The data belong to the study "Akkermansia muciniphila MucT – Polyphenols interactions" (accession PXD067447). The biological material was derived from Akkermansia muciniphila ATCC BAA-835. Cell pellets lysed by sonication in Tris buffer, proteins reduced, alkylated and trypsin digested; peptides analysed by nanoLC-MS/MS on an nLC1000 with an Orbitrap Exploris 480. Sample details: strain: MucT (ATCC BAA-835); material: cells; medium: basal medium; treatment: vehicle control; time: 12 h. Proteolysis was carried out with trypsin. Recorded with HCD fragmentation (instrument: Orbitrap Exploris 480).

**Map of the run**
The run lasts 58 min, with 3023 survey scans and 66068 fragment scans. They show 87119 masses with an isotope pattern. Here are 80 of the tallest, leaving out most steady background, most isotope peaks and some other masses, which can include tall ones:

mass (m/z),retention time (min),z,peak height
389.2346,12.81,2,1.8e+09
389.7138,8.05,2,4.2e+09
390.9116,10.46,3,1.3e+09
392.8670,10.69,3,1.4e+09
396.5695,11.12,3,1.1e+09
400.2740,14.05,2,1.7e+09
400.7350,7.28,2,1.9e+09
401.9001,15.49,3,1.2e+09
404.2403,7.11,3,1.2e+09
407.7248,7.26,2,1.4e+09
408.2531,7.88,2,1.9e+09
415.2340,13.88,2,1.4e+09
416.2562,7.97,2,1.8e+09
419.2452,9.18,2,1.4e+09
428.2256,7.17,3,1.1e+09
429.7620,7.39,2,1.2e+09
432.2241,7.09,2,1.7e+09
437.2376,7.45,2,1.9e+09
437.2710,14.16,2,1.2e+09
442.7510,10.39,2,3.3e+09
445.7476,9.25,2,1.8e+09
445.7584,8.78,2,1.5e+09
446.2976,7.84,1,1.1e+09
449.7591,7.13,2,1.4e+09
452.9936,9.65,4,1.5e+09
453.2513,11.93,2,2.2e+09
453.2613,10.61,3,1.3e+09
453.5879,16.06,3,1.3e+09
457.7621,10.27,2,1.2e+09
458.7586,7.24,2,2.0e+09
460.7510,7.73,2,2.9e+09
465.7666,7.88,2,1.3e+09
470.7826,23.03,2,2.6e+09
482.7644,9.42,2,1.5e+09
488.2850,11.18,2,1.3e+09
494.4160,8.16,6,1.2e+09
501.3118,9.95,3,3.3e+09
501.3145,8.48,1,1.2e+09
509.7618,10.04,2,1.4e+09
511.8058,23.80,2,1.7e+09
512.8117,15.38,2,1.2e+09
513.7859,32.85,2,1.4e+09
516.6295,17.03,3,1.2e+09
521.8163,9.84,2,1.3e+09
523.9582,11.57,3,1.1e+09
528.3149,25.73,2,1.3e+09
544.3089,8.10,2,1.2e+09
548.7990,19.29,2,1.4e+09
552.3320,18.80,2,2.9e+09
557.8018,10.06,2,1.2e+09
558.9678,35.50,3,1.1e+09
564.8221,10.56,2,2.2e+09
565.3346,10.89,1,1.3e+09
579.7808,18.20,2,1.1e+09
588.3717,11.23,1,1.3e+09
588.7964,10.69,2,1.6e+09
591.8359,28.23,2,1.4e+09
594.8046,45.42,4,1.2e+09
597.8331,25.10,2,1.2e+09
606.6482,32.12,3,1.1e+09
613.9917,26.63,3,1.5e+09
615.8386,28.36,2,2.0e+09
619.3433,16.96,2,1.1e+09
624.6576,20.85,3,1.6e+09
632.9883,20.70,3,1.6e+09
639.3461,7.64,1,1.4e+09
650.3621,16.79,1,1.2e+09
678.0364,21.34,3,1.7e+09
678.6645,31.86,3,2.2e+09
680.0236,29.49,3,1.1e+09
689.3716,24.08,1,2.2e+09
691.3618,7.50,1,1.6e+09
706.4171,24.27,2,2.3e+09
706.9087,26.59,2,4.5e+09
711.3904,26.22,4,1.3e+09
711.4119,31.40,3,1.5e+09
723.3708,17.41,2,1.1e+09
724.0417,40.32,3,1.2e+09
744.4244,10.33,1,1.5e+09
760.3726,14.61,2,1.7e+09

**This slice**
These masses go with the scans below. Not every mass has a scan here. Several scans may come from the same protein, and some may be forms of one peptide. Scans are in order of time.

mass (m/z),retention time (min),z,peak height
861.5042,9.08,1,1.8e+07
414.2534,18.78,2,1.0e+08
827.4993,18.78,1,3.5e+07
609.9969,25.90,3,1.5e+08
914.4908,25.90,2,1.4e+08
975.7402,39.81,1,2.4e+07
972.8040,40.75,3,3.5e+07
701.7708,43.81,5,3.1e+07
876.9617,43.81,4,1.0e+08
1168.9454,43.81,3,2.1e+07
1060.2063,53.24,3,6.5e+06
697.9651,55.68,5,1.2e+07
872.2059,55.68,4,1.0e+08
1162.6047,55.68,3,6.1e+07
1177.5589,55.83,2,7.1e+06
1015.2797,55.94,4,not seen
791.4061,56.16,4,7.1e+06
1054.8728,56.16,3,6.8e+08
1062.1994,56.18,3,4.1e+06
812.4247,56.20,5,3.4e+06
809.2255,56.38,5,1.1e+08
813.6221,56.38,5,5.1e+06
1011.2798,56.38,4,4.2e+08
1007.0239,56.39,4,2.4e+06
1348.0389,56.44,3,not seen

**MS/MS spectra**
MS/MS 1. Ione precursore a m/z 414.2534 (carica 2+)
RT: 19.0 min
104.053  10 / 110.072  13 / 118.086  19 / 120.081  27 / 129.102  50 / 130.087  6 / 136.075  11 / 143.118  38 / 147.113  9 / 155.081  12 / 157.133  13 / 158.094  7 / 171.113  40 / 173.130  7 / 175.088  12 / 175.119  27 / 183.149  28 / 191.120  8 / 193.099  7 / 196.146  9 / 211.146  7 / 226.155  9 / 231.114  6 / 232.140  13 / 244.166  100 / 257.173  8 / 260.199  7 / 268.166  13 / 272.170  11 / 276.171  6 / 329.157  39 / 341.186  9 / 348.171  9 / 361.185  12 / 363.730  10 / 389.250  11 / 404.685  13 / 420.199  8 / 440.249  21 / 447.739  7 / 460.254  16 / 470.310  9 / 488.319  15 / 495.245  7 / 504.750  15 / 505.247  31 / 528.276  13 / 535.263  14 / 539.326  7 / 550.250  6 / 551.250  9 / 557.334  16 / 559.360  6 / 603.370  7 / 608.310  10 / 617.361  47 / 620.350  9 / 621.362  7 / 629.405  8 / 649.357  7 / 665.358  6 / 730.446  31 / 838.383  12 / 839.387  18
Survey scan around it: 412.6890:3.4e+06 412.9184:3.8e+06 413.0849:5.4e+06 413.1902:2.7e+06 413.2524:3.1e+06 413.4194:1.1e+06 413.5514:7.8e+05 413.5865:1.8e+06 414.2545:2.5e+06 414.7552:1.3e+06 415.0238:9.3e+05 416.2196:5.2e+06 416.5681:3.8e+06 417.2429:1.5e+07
Peptide matches:
* PLEVITR - firm, 98%
Source protein: Small ribosomal subunit protein uS7 (rpsG, B2UMU3)
Fragment annotation: 175.119 is y1+, 389.250 is y3+, 488.319 is y4+, 617.361 is y5+, 730.446 is y6+, 211.146 is b2+, 158.094 is y1-NH3+, 470.310 is y4-H2O+, 183.149 is a2+

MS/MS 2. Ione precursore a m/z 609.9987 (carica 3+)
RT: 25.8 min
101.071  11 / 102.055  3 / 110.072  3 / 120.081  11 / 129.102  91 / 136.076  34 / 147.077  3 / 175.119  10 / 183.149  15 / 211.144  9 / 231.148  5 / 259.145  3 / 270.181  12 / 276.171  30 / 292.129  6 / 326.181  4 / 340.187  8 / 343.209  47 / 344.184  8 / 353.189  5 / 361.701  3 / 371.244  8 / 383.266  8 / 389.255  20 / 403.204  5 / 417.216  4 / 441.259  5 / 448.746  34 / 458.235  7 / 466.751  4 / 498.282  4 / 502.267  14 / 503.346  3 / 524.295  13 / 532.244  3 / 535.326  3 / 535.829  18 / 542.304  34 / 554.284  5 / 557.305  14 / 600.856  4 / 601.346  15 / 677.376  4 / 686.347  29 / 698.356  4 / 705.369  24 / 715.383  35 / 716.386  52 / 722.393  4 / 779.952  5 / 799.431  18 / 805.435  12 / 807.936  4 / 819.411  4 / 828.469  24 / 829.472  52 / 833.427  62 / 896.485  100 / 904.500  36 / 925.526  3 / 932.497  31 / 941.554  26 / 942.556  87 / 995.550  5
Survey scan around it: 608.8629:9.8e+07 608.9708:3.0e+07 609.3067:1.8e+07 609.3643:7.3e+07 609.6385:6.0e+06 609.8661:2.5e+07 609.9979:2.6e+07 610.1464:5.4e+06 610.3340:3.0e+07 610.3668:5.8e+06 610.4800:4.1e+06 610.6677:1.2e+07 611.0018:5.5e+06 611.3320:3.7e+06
Peptide matches:
* RVGGATYQVPLEVDPAR - firm, 99%
Source protein: Small ribosomal subunit protein uS7 (rpsG, B2UMU3)
Fragment annotation: 175.119 is y1+, 343.209 is y3+, 458.235 is y4+, 557.305 is y5+, 686.347 is y6+, 799.431 is y7+, 896.485 is y8+, 448.746 is y8++, 995.550 is y9+, 498.282 is y9++, 441.259 is b5+, 542.304 is b6+, 705.369 is b7+, 353.189 is b7++, 833.427 is b8+, 417.216 is b8++, 932.497 is b9+, 466.751 is b9++, 326.181 is y3-NH3+, 120.081 is b2-NH3++, 524.295 is b6-H2O+, 344.184 is b7-H2O++, 677.376 is a7+, 805.435 is a8+, 904.500 is a9+, 183.149 is internal-PL-CO, 211.144 is internal-PL, 292.129 is internal-YQ, 340.187 is internal-PLE, 554.284 is internal-PLEVD, 101.071 is imm(Q), 102.055 is imm(E), 136.076 is imm(Y)
Probable second peptide in the scan: FKLINVVNNR [z=2] - 276.171 is b2+, 389.255 is b3+, 403.204 is y3+, 601.346 is y5+, 715.383 is y6+, 828.469 is y7+, 941.554 is y8+

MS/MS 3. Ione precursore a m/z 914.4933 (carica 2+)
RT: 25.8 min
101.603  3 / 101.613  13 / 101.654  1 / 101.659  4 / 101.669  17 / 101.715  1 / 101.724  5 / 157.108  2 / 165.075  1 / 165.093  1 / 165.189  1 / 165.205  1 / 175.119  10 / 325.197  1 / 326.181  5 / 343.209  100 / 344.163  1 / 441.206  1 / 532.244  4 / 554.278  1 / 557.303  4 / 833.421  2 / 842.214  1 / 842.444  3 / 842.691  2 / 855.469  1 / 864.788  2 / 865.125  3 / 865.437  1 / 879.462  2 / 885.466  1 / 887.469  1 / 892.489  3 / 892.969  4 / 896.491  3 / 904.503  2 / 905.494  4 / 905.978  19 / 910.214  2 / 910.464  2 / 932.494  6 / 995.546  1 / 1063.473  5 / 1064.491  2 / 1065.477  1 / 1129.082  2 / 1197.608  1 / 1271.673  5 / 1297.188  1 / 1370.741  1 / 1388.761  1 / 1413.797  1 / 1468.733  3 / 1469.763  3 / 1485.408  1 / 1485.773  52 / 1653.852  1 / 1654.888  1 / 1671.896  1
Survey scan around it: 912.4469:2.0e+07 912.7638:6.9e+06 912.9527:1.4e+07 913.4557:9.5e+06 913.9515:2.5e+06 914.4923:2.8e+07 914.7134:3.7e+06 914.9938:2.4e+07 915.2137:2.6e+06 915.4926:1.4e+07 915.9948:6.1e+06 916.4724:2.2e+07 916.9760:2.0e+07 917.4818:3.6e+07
Same neutral mass as scan 2, in a different charge state and at about the same time. Shared peaks include that scan's b8+, b9+, y1+, y3+, y5+, y8+ and y9+.
Peptide matches:
* RVGGATYQVPLEVDPAR - good, 90%
Source protein: Small ribosomal subunit protein uS7 (rpsG, B2UMU3)
Fragment annotation: 175.119 is y1+, 343.209 is y3+, 557.303 is y5+, 896.491 is y8+, 995.546 is y9+, 833.421 is b8+, 932.494 is b9+, 1271.673 is b12+, 1370.741 is b13+, 1485.773 is b14+, 1653.852 is b16+, 157.108 is y1-H2O+, 325.197 is y3-H2O+, 326.181 is y3-NH3+, 441.206 is y4-NH3+, 879.462 is y8-NH3+, 1468.733 is b14-NH3+, 904.503 is a9+, 905.494 is parent-H2O++, 905.978 is parent-NH3++, 554.278 is internal-PLEVD

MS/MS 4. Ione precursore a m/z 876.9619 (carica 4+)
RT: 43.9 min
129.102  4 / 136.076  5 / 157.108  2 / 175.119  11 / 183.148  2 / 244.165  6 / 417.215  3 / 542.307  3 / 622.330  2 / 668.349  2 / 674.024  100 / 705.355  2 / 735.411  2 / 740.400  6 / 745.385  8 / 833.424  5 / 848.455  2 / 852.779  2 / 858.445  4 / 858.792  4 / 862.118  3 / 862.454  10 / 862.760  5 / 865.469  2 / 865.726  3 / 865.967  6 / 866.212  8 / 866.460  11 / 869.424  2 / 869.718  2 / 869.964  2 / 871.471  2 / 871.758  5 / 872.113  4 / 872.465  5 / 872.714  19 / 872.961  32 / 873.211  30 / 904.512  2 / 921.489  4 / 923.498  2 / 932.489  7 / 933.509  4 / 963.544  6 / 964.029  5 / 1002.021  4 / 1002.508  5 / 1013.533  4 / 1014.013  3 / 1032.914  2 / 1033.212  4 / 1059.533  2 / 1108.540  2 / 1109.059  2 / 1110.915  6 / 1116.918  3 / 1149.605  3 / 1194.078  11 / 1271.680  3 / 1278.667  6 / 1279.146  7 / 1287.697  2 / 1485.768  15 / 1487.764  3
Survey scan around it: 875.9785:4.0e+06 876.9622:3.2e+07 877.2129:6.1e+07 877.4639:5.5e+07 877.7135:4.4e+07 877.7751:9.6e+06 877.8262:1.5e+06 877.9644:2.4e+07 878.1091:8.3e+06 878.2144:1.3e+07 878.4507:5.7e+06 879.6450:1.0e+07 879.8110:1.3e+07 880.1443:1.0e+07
Compared with scan 2, the neutral mass is about 1676.84 Da heavier. Shared peaks include that scan's b6+, b7+, b8+, b8++, b9+ and y1+.
Peptide matches:
* RVGGATYQVPLEVDPARSESLAMRWIVNYAR - good, 90%
Source protein: Small ribosomal subunit protein uS7 (rpsG, B2UMU3)
Fragment annotation: 175.119 is y1+, 622.330 is y5+, 735.411 is y6+, 921.489 is y7+, 740.400 is y12++, 674.024 is y17+++, 745.385 is y19+++, 858.445 is y22+++, 1116.918 is y30+++, 542.307 is b6+, 705.355 is b7+, 833.424 is b8+, 417.215 is b8++, 932.489 is b9+, 1271.680 is b12+, 1485.768 is b14+, 1013.533 is b19++, 862.118 is b24+++, 1110.915 is b30+++, 157.108 is y1-H2O+, 1002.021 is y17-NH3++, 1059.533 is y18-NH3++, 1109.059 is y19-NH3++, 1278.667 is y22-NH3++, 872.465 is parent-H2O++++, 872.714 is parent-NH3++++, 136.076 is imm(Y), 872.961 is parent-NH3++++ iso1, 873.211 is parent-NH3++++ iso2

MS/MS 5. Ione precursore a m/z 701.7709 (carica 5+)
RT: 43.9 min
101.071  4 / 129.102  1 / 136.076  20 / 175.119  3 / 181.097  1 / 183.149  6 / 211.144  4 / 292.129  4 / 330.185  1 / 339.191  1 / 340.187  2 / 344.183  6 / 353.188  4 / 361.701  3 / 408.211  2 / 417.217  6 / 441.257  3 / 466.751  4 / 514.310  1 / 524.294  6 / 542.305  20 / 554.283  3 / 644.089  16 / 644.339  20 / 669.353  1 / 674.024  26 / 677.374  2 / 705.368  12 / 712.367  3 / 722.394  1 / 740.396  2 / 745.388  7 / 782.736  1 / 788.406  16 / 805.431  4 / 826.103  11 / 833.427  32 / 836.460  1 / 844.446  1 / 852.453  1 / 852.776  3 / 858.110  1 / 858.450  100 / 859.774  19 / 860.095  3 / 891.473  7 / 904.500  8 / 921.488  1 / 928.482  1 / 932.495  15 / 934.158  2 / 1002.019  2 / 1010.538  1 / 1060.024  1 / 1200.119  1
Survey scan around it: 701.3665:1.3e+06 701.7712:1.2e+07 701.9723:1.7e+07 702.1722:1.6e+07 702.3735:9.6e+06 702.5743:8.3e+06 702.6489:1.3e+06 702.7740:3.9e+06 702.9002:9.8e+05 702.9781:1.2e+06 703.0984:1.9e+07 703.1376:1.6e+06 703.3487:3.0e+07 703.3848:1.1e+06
The same neutral mass as scan 4, in a different charge state and at about the same time. The peaks in common include scan 4's b8++, b9+, y1+, y7+, y12++, y17+++, y19+++ and y22+++.
Peptide matches:
* RVGGATYQVPLEVDPARSESLAMRWIVNYAR - good, 90%
Source protein: Small ribosomal subunit protein uS7 (rpsG, B2UMU3)
Fragment annotation: 175.119 is y1+, 921.488 is y7+, 740.396 is y12++, 1010.538 is y17++, 674.024 is y17+++, 712.367 is y18+++, 745.388 is y19+++, 788.406 is y20+++, 826.103 is y21+++, 858.450 is y22+++, 891.473 is y23+++, 934.158 is y24+++, 441.257 is b5+, 542.305 is b6+, 705.368 is b7+, 353.188 is b7++, 833.427 is b8+, 417.217 is b8++, 932.495 is b9+, 466.751 is b9++, 1002.019 is y17-NH3++, 524.294 is b6-H2O+, 344.183 is b7-H2O++, 408.211 is b8-H2O++, 514.310 is a6+, 677.374 is a7+, 805.431 is a8+, 904.500 is a9+, 183.149 is internal-PL-CO, 211.144 is internal-PL, 292.129 is internal-YQ, 340.187 is internal-PLE, 554.283 is internal-PLEVD, 101.071 is imm(Q), 136.076 is imm(Y)

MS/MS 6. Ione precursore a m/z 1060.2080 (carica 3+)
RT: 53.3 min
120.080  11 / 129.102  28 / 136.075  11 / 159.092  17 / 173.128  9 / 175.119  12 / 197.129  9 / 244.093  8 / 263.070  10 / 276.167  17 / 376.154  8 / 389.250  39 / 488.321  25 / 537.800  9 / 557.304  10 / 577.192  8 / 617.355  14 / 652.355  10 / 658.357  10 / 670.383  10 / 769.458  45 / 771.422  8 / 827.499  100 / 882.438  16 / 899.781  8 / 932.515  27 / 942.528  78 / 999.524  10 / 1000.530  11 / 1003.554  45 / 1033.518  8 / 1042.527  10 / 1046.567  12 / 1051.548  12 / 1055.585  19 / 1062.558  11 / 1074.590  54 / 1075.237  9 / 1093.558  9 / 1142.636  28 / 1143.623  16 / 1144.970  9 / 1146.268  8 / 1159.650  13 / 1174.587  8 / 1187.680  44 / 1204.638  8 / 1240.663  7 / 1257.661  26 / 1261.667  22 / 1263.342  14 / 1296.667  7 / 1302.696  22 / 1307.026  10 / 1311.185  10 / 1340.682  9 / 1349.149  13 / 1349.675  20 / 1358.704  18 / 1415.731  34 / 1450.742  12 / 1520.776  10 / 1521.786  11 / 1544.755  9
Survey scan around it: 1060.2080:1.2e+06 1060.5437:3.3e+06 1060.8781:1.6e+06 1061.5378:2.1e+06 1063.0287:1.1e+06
Relative to scan 1, this peptide measures about 2351.11 Da heavier. The peaks in common include scan 1's y1+, y3+, y4+ and y5+.
Peptide matches:
* SLAERIVYAAIDM(ox)ANEGTDSIDPLEVITR - firm, 99%
Source protein: Small ribosomal subunit protein uS7 (rpsG, B2UMU3)
Fragment annotation: 175.119 is y1+, 276.167 is y2+, 389.250 is y3+, 488.321 is y4+, 617.355 is y5+, 827.499 is y7+, 942.528 is y8+, 1142.636 is y10+, 1257.661 is y11+, 1358.704 is y12+, 1415.731 is y13+, 1544.755 is y14+, 557.304 is b5+, 670.383 is b6+, 769.458 is b7+, 932.515 is b8+, 1003.554 is b9+, 1074.590 is b10+, 537.800 is b10++, 1187.680 is b11+, 1302.696 is b12+, 1520.776 is b14+, 882.438 is b16++, 1240.663 is y11-NH3+, 1340.682 is y12-H2O+, 173.128 is a2+, 244.093 is internal-NE, 263.070 is internal-DM(ox), 376.154 is internal-IDM(ox), 136.075 is imm(Y), 1521.786 is b14+ iso1

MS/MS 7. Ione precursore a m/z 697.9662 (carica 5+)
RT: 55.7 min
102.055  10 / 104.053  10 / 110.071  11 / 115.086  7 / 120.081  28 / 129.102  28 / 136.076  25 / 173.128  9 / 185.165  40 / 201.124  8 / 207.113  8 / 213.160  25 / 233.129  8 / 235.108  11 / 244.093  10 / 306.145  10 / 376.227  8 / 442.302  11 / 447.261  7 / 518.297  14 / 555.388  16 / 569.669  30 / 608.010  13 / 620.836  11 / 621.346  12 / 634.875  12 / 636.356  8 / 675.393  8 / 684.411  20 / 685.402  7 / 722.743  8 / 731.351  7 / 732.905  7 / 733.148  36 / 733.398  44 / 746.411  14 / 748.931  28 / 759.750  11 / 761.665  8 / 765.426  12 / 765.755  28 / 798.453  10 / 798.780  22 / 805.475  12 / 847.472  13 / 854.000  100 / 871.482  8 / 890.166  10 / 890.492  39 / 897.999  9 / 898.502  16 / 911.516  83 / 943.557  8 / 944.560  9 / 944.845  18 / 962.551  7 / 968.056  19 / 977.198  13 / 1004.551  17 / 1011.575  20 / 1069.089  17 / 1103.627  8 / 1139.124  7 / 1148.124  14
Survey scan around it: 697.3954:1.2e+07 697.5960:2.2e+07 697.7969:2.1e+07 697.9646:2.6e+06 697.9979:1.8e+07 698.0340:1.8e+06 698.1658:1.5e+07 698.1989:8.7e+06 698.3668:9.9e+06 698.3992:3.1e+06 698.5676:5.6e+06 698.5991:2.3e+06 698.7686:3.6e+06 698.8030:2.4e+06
Peptide matches:
* IVYAAIDMANEGTDSIDPLEVITRAIENAKPR - firm, 99%
Source protein: Small ribosomal subunit protein uS7 (rpsG, B2UMU3)
Fragment annotation: 898.502 is y8+, 634.875 is y11++, 684.411 is y12++, 748.931 is y13++, 805.475 is y14++, 854.000 is y15++, 569.669 is y15+++, 911.516 is y16++, 608.010 is y16+++, 968.056 is y17++, 1011.575 is y18++, 1069.089 is y19++, 1148.124 is y21++, 765.755 is y21+++, 213.160 is b2+, 376.227 is b3+, 447.261 is b4+, 518.297 is b5+, 746.411 is b7+, 1139.124 is y21-H2O++, 185.165 is a2+, 207.113 is internal-YA-CO, 235.108 is internal-YA, 244.093 is internal-NE, 306.145 is internal-YAA, 102.055 is imm(E), 104.053 is imm(M), 136.076 is imm(Y)
Probable second peptide in the scan: VTKLLPYGAFVELEKGVEGLVHVSELSWVKR [z=5] - 201.124 is b2+, 442.302 is b4+, 555.388 is b5+, 675.393 is y5+, 943.557 is b9+, 1004.551 is y8+, 1103.627 is y9+

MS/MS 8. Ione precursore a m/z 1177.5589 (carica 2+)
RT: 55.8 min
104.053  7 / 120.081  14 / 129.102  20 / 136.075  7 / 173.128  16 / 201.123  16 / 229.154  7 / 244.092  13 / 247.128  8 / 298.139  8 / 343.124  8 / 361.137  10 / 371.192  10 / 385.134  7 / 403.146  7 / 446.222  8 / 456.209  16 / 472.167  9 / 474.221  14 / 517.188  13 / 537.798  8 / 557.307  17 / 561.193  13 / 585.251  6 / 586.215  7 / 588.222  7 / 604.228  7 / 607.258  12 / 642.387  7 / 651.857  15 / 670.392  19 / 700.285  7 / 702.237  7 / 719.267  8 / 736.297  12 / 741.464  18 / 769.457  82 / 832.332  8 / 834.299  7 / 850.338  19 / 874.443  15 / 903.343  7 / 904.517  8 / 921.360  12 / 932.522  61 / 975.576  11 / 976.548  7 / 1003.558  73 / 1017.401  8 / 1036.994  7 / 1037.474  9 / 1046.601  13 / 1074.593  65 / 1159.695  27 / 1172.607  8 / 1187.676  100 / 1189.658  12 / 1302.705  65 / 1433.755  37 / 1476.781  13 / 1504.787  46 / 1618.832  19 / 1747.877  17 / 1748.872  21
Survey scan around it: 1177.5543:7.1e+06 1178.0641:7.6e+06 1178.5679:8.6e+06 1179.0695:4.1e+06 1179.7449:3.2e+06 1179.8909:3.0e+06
Compared with scan 6, the neutral mass is about 824.50 Da lighter. The peaks in common include scan 6's b5+, b6+, b7+, b8+, b9+, b10+, b11+ and b12+.
Peptide matches:
* SLAERIVYAAIDMANEGTDSID - firm, 99%
Source protein: Small ribosomal subunit protein uS7 (rpsG, B2UMU3)
Fragment annotation: 247.128 is y2+, 607.258 is y6+, 736.297 is y7+, 850.338 is y8+, 201.123 is b2+, 557.307 is b5+, 670.392 is b6+, 769.457 is b7+, 932.522 is b8+, 1003.558 is b9+, 1074.593 is b10+, 1187.676 is b11+, 1302.705 is b12+, 651.857 is b12++, 1433.755 is b13+, 1504.787 is b14+, 1618.832 is b15+, 1747.877 is b16+, 874.443 is b16++, 832.332 is y8-H2O+, 173.128 is a2+, 741.464 is a7+, 1046.601 is a10+, 1476.781 is a14+, 244.092 is internal-NE, 361.137 is internal-GTDS, 371.192 is internal-AAID, 403.146 is internal-EGTD, 104.053 is imm(M), 136.075 is imm(Y), 1748.872 is b16+ iso1

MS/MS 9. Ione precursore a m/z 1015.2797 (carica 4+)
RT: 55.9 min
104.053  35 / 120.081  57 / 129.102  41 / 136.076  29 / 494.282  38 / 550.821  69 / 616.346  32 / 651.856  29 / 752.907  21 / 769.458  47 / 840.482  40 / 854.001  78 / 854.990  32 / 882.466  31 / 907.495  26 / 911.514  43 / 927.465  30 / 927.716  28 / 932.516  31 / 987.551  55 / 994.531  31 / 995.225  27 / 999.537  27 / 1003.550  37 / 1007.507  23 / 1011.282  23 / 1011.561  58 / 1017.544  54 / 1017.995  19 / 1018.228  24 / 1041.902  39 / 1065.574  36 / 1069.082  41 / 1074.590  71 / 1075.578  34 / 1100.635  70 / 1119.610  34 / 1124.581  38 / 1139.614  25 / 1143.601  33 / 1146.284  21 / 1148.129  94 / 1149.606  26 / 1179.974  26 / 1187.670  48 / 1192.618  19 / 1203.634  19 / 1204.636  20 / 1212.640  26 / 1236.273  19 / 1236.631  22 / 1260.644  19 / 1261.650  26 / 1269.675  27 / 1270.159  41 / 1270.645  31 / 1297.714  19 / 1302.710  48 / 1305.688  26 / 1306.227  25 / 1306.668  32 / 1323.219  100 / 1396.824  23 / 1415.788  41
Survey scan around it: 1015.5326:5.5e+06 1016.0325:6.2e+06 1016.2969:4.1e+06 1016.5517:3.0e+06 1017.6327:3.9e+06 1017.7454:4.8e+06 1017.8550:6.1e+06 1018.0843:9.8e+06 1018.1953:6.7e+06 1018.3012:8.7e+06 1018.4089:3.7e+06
Relative to scan 6, the neutral mass is about 879.49 Da heavier. The peaks in common include that scan's b7+, b8+, b9+, b10+, b11+ and b12+.
Peptide matches:
* SLAERIVYAAIDM(ox)ANEGTDSIDPLEVITRAIENAKPR - good, 90%
Source protein: Small ribosomal subunit protein uS7 (rpsG, B2UMU3)
Fragment annotation: 854.001 is y15++, 911.514 is y16++, 1011.561 is y18++, 1069.082 is y19++, 1119.610 is y20++, 1148.129 is y21++, 1212.640 is y22++, 1269.675 is y23++, 769.458 is b7+, 932.516 is b8+, 1003.550 is b9+, 1074.590 is b10+, 1187.670 is b11+, 1302.710 is b12+, 651.856 is b12++, 1139.614 is y21-NH3++, 1203.634 is y22-H2O++, 1260.644 is y23-H2O++, 104.053 is imm(M), 136.076 is imm(Y)

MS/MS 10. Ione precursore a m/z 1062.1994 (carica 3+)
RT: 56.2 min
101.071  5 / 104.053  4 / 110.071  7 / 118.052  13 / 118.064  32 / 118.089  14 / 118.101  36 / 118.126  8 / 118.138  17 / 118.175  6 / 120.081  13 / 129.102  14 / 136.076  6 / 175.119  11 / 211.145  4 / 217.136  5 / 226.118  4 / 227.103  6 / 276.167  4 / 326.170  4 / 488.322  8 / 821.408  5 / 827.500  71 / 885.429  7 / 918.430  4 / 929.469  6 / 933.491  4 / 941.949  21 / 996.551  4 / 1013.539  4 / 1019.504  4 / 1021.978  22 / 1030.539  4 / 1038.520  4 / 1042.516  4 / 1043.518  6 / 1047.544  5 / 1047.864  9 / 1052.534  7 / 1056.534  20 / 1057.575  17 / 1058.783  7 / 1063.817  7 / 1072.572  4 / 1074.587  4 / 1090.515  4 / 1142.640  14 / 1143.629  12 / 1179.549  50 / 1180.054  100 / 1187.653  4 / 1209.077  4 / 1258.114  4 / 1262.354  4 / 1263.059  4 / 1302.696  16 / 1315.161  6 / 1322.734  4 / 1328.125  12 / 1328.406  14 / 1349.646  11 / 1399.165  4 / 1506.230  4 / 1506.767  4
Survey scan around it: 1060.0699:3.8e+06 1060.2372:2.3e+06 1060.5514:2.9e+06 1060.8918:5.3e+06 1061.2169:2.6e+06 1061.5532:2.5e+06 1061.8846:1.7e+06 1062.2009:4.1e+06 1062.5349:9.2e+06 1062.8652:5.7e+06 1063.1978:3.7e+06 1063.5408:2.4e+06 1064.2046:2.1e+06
Peptide matches:
* SLAERIVYAAIDMANEGTDSIDPLEVITR + a sodium ion in place of a proton (+21.982 Da) (site open) - tentative, 40%
* none of these - tentative, 60%
Source protein: Small ribosomal subunit protein uS7 (rpsG, B2UMU3), if the peptide is right
Fragment annotation: 175.119 is y1+, 276.167 is y2+, 488.322 is y4+, 827.500 is y7+, 1142.640 is y10+, 941.949 is y17++, 1258.114 is y23++, 1074.587 is b10+, 1302.696 is b12+, 1021.978 is b19++, 1179.549 is b22++, 1057.575 is b10-NH3+, 1056.534 is parent-NH3+++, 326.170 is internal-IDP, 104.053 is imm(M), 136.076 is imm(Y), 1180.054 is b22++ iso1

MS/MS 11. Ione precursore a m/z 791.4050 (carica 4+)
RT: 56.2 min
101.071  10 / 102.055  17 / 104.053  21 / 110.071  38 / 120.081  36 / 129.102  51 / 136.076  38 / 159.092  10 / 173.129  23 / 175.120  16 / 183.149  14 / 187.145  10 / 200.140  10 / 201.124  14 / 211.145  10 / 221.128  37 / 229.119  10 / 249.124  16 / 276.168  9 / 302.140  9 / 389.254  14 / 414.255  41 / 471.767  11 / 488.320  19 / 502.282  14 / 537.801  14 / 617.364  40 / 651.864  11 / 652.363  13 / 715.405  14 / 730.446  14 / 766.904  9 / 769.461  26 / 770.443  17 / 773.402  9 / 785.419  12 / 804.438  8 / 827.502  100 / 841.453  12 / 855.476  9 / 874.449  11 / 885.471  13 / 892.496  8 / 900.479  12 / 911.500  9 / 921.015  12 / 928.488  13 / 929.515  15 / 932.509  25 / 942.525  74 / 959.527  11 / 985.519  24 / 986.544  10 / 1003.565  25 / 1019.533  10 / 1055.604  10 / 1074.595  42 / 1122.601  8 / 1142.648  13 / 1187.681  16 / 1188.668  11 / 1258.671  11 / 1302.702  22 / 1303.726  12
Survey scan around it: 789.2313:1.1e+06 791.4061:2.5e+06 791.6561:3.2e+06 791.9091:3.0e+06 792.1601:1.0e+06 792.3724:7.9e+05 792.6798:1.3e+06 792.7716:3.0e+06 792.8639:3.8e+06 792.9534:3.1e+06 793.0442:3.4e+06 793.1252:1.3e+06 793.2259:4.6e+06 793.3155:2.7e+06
Compared with scan 6, this peptide measures about 16.01 Da lighter. The peaks in common include scan 6's y1+, y2+, y3+, y4+, y5+, y7+, y8+ and y10+. Shifted by that mass, divided by the ion's charge: scan 6's b16++ to 874.449.
Peptide matches:
* SLAERIVYAAIDMANEGTDSIDPLEVITR - firm, 99%
Source protein: Small ribosomal subunit protein uS7 (rpsG, B2UMU3)
Fragment annotation: 175.120 is y1+, 276.168 is y2+, 389.254 is y3+, 488.320 is y4+, 617.364 is y5+, 730.446 is y6+, 827.502 is y7+, 414.255 is y7++, 942.525 is y8+, 471.767 is y8++, 1055.604 is y9+, 1142.648 is y10+, 201.124 is b2+, 769.461 is b7+, 932.509 is b8+, 1003.565 is b9+, 502.282 is b9++, 1074.595 is b10+, 537.801 is b10++, 1187.681 is b11+, 1302.702 is b12+, 651.864 is b12++, 874.449 is b16++, 986.544 is b9-NH3+, 173.129 is a2+, 183.149 is internal-PL-CO, 211.145 is internal-PL, 229.119 is internal-ID, 102.055 is imm(E), 104.053 is imm(M), 136.076 is imm(Y), 652.363 is b12++ iso1

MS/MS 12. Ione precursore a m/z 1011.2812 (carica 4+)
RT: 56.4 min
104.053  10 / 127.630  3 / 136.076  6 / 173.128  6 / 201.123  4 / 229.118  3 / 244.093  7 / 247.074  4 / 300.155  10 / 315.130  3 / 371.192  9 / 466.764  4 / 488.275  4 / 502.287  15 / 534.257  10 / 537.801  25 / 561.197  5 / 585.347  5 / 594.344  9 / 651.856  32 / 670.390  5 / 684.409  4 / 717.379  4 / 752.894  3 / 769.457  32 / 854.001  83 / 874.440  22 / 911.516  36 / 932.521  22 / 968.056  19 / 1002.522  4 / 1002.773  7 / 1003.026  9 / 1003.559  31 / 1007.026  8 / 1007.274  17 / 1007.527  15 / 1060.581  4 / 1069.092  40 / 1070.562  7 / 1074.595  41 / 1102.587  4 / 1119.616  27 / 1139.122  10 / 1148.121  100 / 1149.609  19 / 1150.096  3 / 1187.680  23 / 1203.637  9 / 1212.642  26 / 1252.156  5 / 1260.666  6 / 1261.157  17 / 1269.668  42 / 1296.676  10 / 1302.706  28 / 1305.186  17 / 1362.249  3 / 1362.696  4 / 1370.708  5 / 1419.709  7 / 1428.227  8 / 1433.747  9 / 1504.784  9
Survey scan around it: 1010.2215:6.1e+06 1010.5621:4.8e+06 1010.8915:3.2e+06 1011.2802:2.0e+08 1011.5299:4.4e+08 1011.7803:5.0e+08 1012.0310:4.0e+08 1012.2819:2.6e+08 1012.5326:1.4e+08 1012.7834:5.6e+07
Compared with scan 9, the neutral mass is about 15.99 Da lighter. Shared peaks include that scan's b12++, y15++, y16++, y19++, y20++, y21++, y22++ and y23++.
Peptide matches:
* SLAERIVYAAIDMANEGTDSIDPLEVITRAIENAKPR - firm, 99%
Source protein: Small ribosomal subunit protein uS7 (rpsG, B2UMU3)
Fragment annotation: 585.347 is y5+, 684.409 is y12++, 854.001 is y15++, 911.516 is y16++, 968.056 is y17++, 1069.092 is y19++, 1119.616 is y20++, 1148.121 is y21++, 1212.642 is y22++, 1269.668 is y23++, 1305.186 is y24++, 1370.708 is y25++, 1428.227 is y26++, 201.123 is b2+, 670.390 is b6+, 769.457 is b7+, 932.521 is b8+, 466.764 is b8++, 1003.559 is b9+, 502.287 is b9++, 1074.595 is b10+, 537.801 is b10++, 1187.680 is b11+, 594.344 is b11++, 1302.706 is b12+, 651.856 is b12++, 1433.747 is b13+, 717.379 is b13++, 1504.784 is b14+, 752.894 is b14++, 874.440 is b16++, 1060.581 is y19-NH3++, 1139.122 is y21-H2O++, 1203.637 is y22-H2O++, 1260.666 is y23-H2O++, 1261.157 is y23-NH3++, 1296.676 is y24-NH3++, 1419.709 is y26-NH3++, 173.128 is a2+, 1007.026 is parent-NH3++++, 229.118 is internal-ID, 244.093 is internal-NE, 247.074 is internal-DM, 300.155 is internal-AID, 315.130 is internal-ANE, 371.192 is internal-AAID, 104.053 is imm(M), 136.076 is imm(Y), 1007.274 is parent-NH3++++ iso1, 1007.527 is parent-NH3++++ iso2

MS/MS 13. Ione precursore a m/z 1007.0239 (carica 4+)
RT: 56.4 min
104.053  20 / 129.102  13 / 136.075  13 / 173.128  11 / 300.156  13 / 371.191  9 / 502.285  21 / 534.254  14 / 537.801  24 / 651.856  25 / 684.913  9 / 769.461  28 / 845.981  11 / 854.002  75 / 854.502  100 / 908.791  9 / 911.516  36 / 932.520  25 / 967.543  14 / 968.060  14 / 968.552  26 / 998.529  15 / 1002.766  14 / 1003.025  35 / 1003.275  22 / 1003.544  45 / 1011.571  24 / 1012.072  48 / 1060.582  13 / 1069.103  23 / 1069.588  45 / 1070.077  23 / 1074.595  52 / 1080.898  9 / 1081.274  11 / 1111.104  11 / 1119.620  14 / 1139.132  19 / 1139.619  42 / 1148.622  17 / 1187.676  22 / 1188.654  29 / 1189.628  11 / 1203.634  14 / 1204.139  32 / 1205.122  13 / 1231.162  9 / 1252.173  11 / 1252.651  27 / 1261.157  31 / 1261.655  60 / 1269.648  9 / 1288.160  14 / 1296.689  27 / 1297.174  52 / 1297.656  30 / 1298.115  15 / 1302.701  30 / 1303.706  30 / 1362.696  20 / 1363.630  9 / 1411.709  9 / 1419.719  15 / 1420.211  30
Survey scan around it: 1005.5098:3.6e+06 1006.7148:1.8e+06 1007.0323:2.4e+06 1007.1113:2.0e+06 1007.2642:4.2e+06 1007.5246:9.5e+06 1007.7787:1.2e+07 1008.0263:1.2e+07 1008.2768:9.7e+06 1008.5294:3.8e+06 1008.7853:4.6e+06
Peptide matches: no reliable match

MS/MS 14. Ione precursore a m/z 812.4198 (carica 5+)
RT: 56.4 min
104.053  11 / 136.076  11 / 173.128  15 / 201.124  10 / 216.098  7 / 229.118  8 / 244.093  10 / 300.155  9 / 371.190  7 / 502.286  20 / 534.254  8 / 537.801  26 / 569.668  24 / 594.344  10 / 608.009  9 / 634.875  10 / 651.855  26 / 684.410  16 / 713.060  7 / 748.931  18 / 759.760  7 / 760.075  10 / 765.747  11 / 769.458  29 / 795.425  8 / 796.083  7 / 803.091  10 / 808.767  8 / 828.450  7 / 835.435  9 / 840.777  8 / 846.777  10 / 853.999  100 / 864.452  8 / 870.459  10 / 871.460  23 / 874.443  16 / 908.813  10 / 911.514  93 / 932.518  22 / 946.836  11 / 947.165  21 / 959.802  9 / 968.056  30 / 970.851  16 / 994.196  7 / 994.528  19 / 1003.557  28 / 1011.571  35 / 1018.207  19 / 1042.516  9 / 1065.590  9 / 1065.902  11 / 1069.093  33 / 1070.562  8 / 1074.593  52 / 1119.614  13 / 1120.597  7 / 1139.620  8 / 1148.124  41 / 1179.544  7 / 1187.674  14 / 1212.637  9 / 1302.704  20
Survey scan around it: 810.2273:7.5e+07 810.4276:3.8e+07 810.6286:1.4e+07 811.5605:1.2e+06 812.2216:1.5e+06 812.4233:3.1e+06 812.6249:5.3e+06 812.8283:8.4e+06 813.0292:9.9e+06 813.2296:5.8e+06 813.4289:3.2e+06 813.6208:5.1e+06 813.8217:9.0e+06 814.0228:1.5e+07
Same neutral mass as scan 9, at another charge and at about the same time. Recurring here: that scan's b12++, y15++, y16++, y18++, y19++, y20++, y21++ and y22++.
Peptide matches:
* SLAERIVYAAIDM(ox)ANEGTDSIDPLEVITRAIENAKPR - good, 90%
Source protein: Small ribosomal subunit protein uS7 (rpsG, B2UMU3)
Fragment annotation: 634.875 is y11++, 684.410 is y12++, 748.931 is y13++, 853.999 is y15++, 569.668 is y15+++, 911.514 is y16++, 608.009 is y16+++, 968.056 is y17++, 1011.571 is y18++, 1069.093 is y19++, 713.060 is y19+++, 1119.614 is y20++, 1148.124 is y21++, 765.747 is y21+++, 1212.637 is y22++, 808.767 is y22+++, 846.777 is y23+++, 870.459 is y24+++, 201.124 is b2+, 769.458 is b7+, 932.518 is b8+, 1003.557 is b9+, 502.286 is b9++, 1074.593 is b10+, 537.801 is b10++, 1187.674 is b11+, 594.344 is b11++, 1302.704 is b12+, 651.855 is b12++, 173.128 is a2+, 216.098 is internal-NE-CO, 229.118 is internal-ID, 244.093 is internal-NE, 300.155 is internal-AID, 371.190 is internal-AAID, 104.053 is imm(M), 136.076 is imm(Y)

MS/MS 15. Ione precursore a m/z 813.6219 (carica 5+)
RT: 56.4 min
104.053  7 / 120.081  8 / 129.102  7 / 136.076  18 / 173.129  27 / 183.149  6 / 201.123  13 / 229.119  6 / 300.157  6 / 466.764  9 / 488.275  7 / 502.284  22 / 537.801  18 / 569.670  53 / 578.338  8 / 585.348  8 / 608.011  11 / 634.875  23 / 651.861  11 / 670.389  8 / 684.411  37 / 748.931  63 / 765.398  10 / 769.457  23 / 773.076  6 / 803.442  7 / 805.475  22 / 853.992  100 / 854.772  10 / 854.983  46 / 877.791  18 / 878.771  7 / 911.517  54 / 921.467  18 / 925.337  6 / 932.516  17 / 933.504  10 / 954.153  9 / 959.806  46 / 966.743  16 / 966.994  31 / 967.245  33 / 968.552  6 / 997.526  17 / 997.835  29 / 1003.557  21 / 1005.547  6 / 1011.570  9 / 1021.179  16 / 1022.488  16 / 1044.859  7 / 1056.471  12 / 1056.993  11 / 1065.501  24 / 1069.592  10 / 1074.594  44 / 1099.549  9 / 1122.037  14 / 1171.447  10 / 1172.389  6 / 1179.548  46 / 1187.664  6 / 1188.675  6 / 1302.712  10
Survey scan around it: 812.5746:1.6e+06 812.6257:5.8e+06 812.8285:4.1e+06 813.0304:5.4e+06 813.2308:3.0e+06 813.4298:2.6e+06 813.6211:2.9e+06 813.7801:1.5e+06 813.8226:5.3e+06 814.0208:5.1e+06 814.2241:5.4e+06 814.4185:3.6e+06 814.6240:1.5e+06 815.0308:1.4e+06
Compared with scan 12, the neutral mass is about 21.98 Da heavier. Recurring here: that scan's b10+, b10++, b12+, b12++, y5+, y12++, y15++ and y16++.
Peptide matches:
* SLAERIVYAAIDMANEGTDSIDPLEVITRAIENAKPR + a sodium ion in place of a proton (+21.982 Da) (site open) - good, 90%
Source protein: Small ribosomal subunit protein uS7 (rpsG, B2UMU3)
Fragment annotation: 585.348 is y5+, 578.338 is y10++, 634.875 is y11++, 684.411 is y12++, 748.931 is y13++, 805.475 is y14++, 853.992 is y15++, 569.670 is y15+++, 911.517 is y16++, 608.011 is y16+++, 1011.570 is y18++, 877.791 is y24+++, 921.467 is y25+++, 959.806 is y26+++, 1021.179 is y28+++, 1044.859 is y29+++, 201.123 is b2+, 670.389 is b6+, 769.457 is b7+, 932.516 is b8+, 466.764 is b8++, 1003.557 is b9+, 502.284 is b9++, 1074.594 is b10+, 537.801 is b10++, 1302.712 is b12+, 651.861 is b12++, 1065.501 is b20++, 1122.037 is b21++, 1179.548 is b22++, 173.129 is a2+, 229.119 is internal-ID, 300.157 is internal-AID, 104.053 is imm(M), 136.076 is imm(Y)

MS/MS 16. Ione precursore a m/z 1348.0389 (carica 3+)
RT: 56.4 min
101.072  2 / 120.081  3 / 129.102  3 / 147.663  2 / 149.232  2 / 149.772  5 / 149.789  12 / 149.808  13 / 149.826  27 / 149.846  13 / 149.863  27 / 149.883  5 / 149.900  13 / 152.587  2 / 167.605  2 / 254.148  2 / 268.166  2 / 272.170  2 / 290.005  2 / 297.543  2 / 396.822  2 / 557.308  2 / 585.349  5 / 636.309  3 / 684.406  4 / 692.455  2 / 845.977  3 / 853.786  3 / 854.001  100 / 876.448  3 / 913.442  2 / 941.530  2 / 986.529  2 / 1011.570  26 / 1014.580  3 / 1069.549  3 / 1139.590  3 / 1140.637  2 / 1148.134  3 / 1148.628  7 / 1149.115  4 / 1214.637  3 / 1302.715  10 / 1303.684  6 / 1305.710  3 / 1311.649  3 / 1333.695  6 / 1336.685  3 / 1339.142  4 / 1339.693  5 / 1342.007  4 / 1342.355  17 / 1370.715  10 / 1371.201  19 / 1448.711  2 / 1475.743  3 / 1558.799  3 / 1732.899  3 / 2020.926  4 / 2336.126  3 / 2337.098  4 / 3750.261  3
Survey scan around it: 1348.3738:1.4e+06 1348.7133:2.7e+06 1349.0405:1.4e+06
The same neutral mass as scan 12, in a different charge state and at about the same time. Shared peaks include scan 12's b12+, y5+, y12++, y15++, y21++ and y25++.
Peptide matches:
* SLAERIVYAAIDMANEGTDSIDPLEVITRAIENAKPR - tentative, 60%
* none of these - tentative, 40%
Source protein: Small ribosomal subunit protein uS7 (rpsG, B2UMU3), if the peptide is right
Fragment annotation: 272.170 is y2+, 585.349 is y5+, 684.406 is y12++, 854.001 is y15++, 1011.570 is y18++, 1148.134 is y21++, 1370.715 is y25++, 557.308 is b5+, 1302.715 is b12+, 2020.926 is b19+, 2336.126 is b22+, 1139.590 is y21-NH3++, 1475.743 is y27-H2O++, 254.148 is b3-H2O+, 986.529 is b9-NH3+, 1342.007 is parent-H2O+++, 1342.355 is parent-NH3+++, 1148.628 is y21++ iso1

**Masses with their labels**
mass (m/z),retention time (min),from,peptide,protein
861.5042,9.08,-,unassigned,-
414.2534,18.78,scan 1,PLEVITR,rpsG
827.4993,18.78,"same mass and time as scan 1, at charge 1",PLEVITR,rpsG
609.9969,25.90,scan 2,RVGGATYQVPLEVDPAR,rpsG
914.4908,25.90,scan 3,RVGGATYQVPLEVDPAR,rpsG
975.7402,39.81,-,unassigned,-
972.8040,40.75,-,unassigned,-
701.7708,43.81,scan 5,RVGGATYQVPLEVDPARSESLAMRWIVNYAR,rpsG
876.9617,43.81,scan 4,RVGGATYQVPLEVDPARSESLAMRWIVNYAR,rpsG
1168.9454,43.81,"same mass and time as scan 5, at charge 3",RVGGATYQVPLEVDPARSESLAMRWIVNYAR,rpsG
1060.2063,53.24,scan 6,SLAERIVYAAIDM(ox)ANEGTDSIDPLEVITR,rpsG
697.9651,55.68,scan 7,IVYAAIDMANEGTDSIDPLEVITRAIENAKPR,rpsG
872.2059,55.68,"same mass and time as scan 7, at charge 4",IVYAAIDMANEGTDSIDPLEVITRAIENAKPR,rpsG
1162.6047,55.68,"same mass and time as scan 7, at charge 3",IVYAAIDMANEGTDSIDPLEVITRAIENAKPR,rpsG
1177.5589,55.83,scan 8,SLAERIVYAAIDMANEGTDSID,rpsG
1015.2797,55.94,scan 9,SLAERIVYAAIDM(ox)ANEGTDSIDPLEVITRAIENAKPR,rpsG
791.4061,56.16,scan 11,SLAERIVYAAIDMANEGTDSIDPLEVITR,rpsG
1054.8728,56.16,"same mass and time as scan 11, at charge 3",SLAERIVYAAIDMANEGTDSIDPLEVITR,rpsG
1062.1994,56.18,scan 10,"SLAERIVYAAIDMANEGTDSIDPLEVITR and a sodium ion in place of a proton (+21.982 Da), position not fixed by the fragments (only a guess)","rpsG, if the peptide is right"
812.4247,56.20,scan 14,SLAERIVYAAIDM(ox)ANEGTDSIDPLEVITRAIENAKPR,rpsG
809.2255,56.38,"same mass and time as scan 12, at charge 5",SLAERIVYAAIDMANEGTDSIDPLEVITRAIENAKPR,rpsG
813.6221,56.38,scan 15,SLAERIVYAAIDMANEGTDSIDPLEVITRAIENAKPR with a sodium ion in place of a proton (+21.982 Da) (unlocalised),rpsG
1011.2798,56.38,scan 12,SLAERIVYAAIDMANEGTDSIDPLEVITRAIENAKPR,rpsG
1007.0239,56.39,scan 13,unassigned,-
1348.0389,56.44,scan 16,SLAERIVYAAIDMANEGTDSIDPLEVITRAIENAKPR (uncertain),"rpsG, if the peptide is right"

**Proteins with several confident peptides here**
- Scans 1, 2, 3, 4, 5, 6, 7, 8, 9, 11, 12, 14 and 15: 7 peptides of Small ribosomal subunit protein uS7 (rpsG, B2UMU3). These scans cover residues 37-73 and 80-110 of its 157 residues. Scans 10 and 16 may belong here too.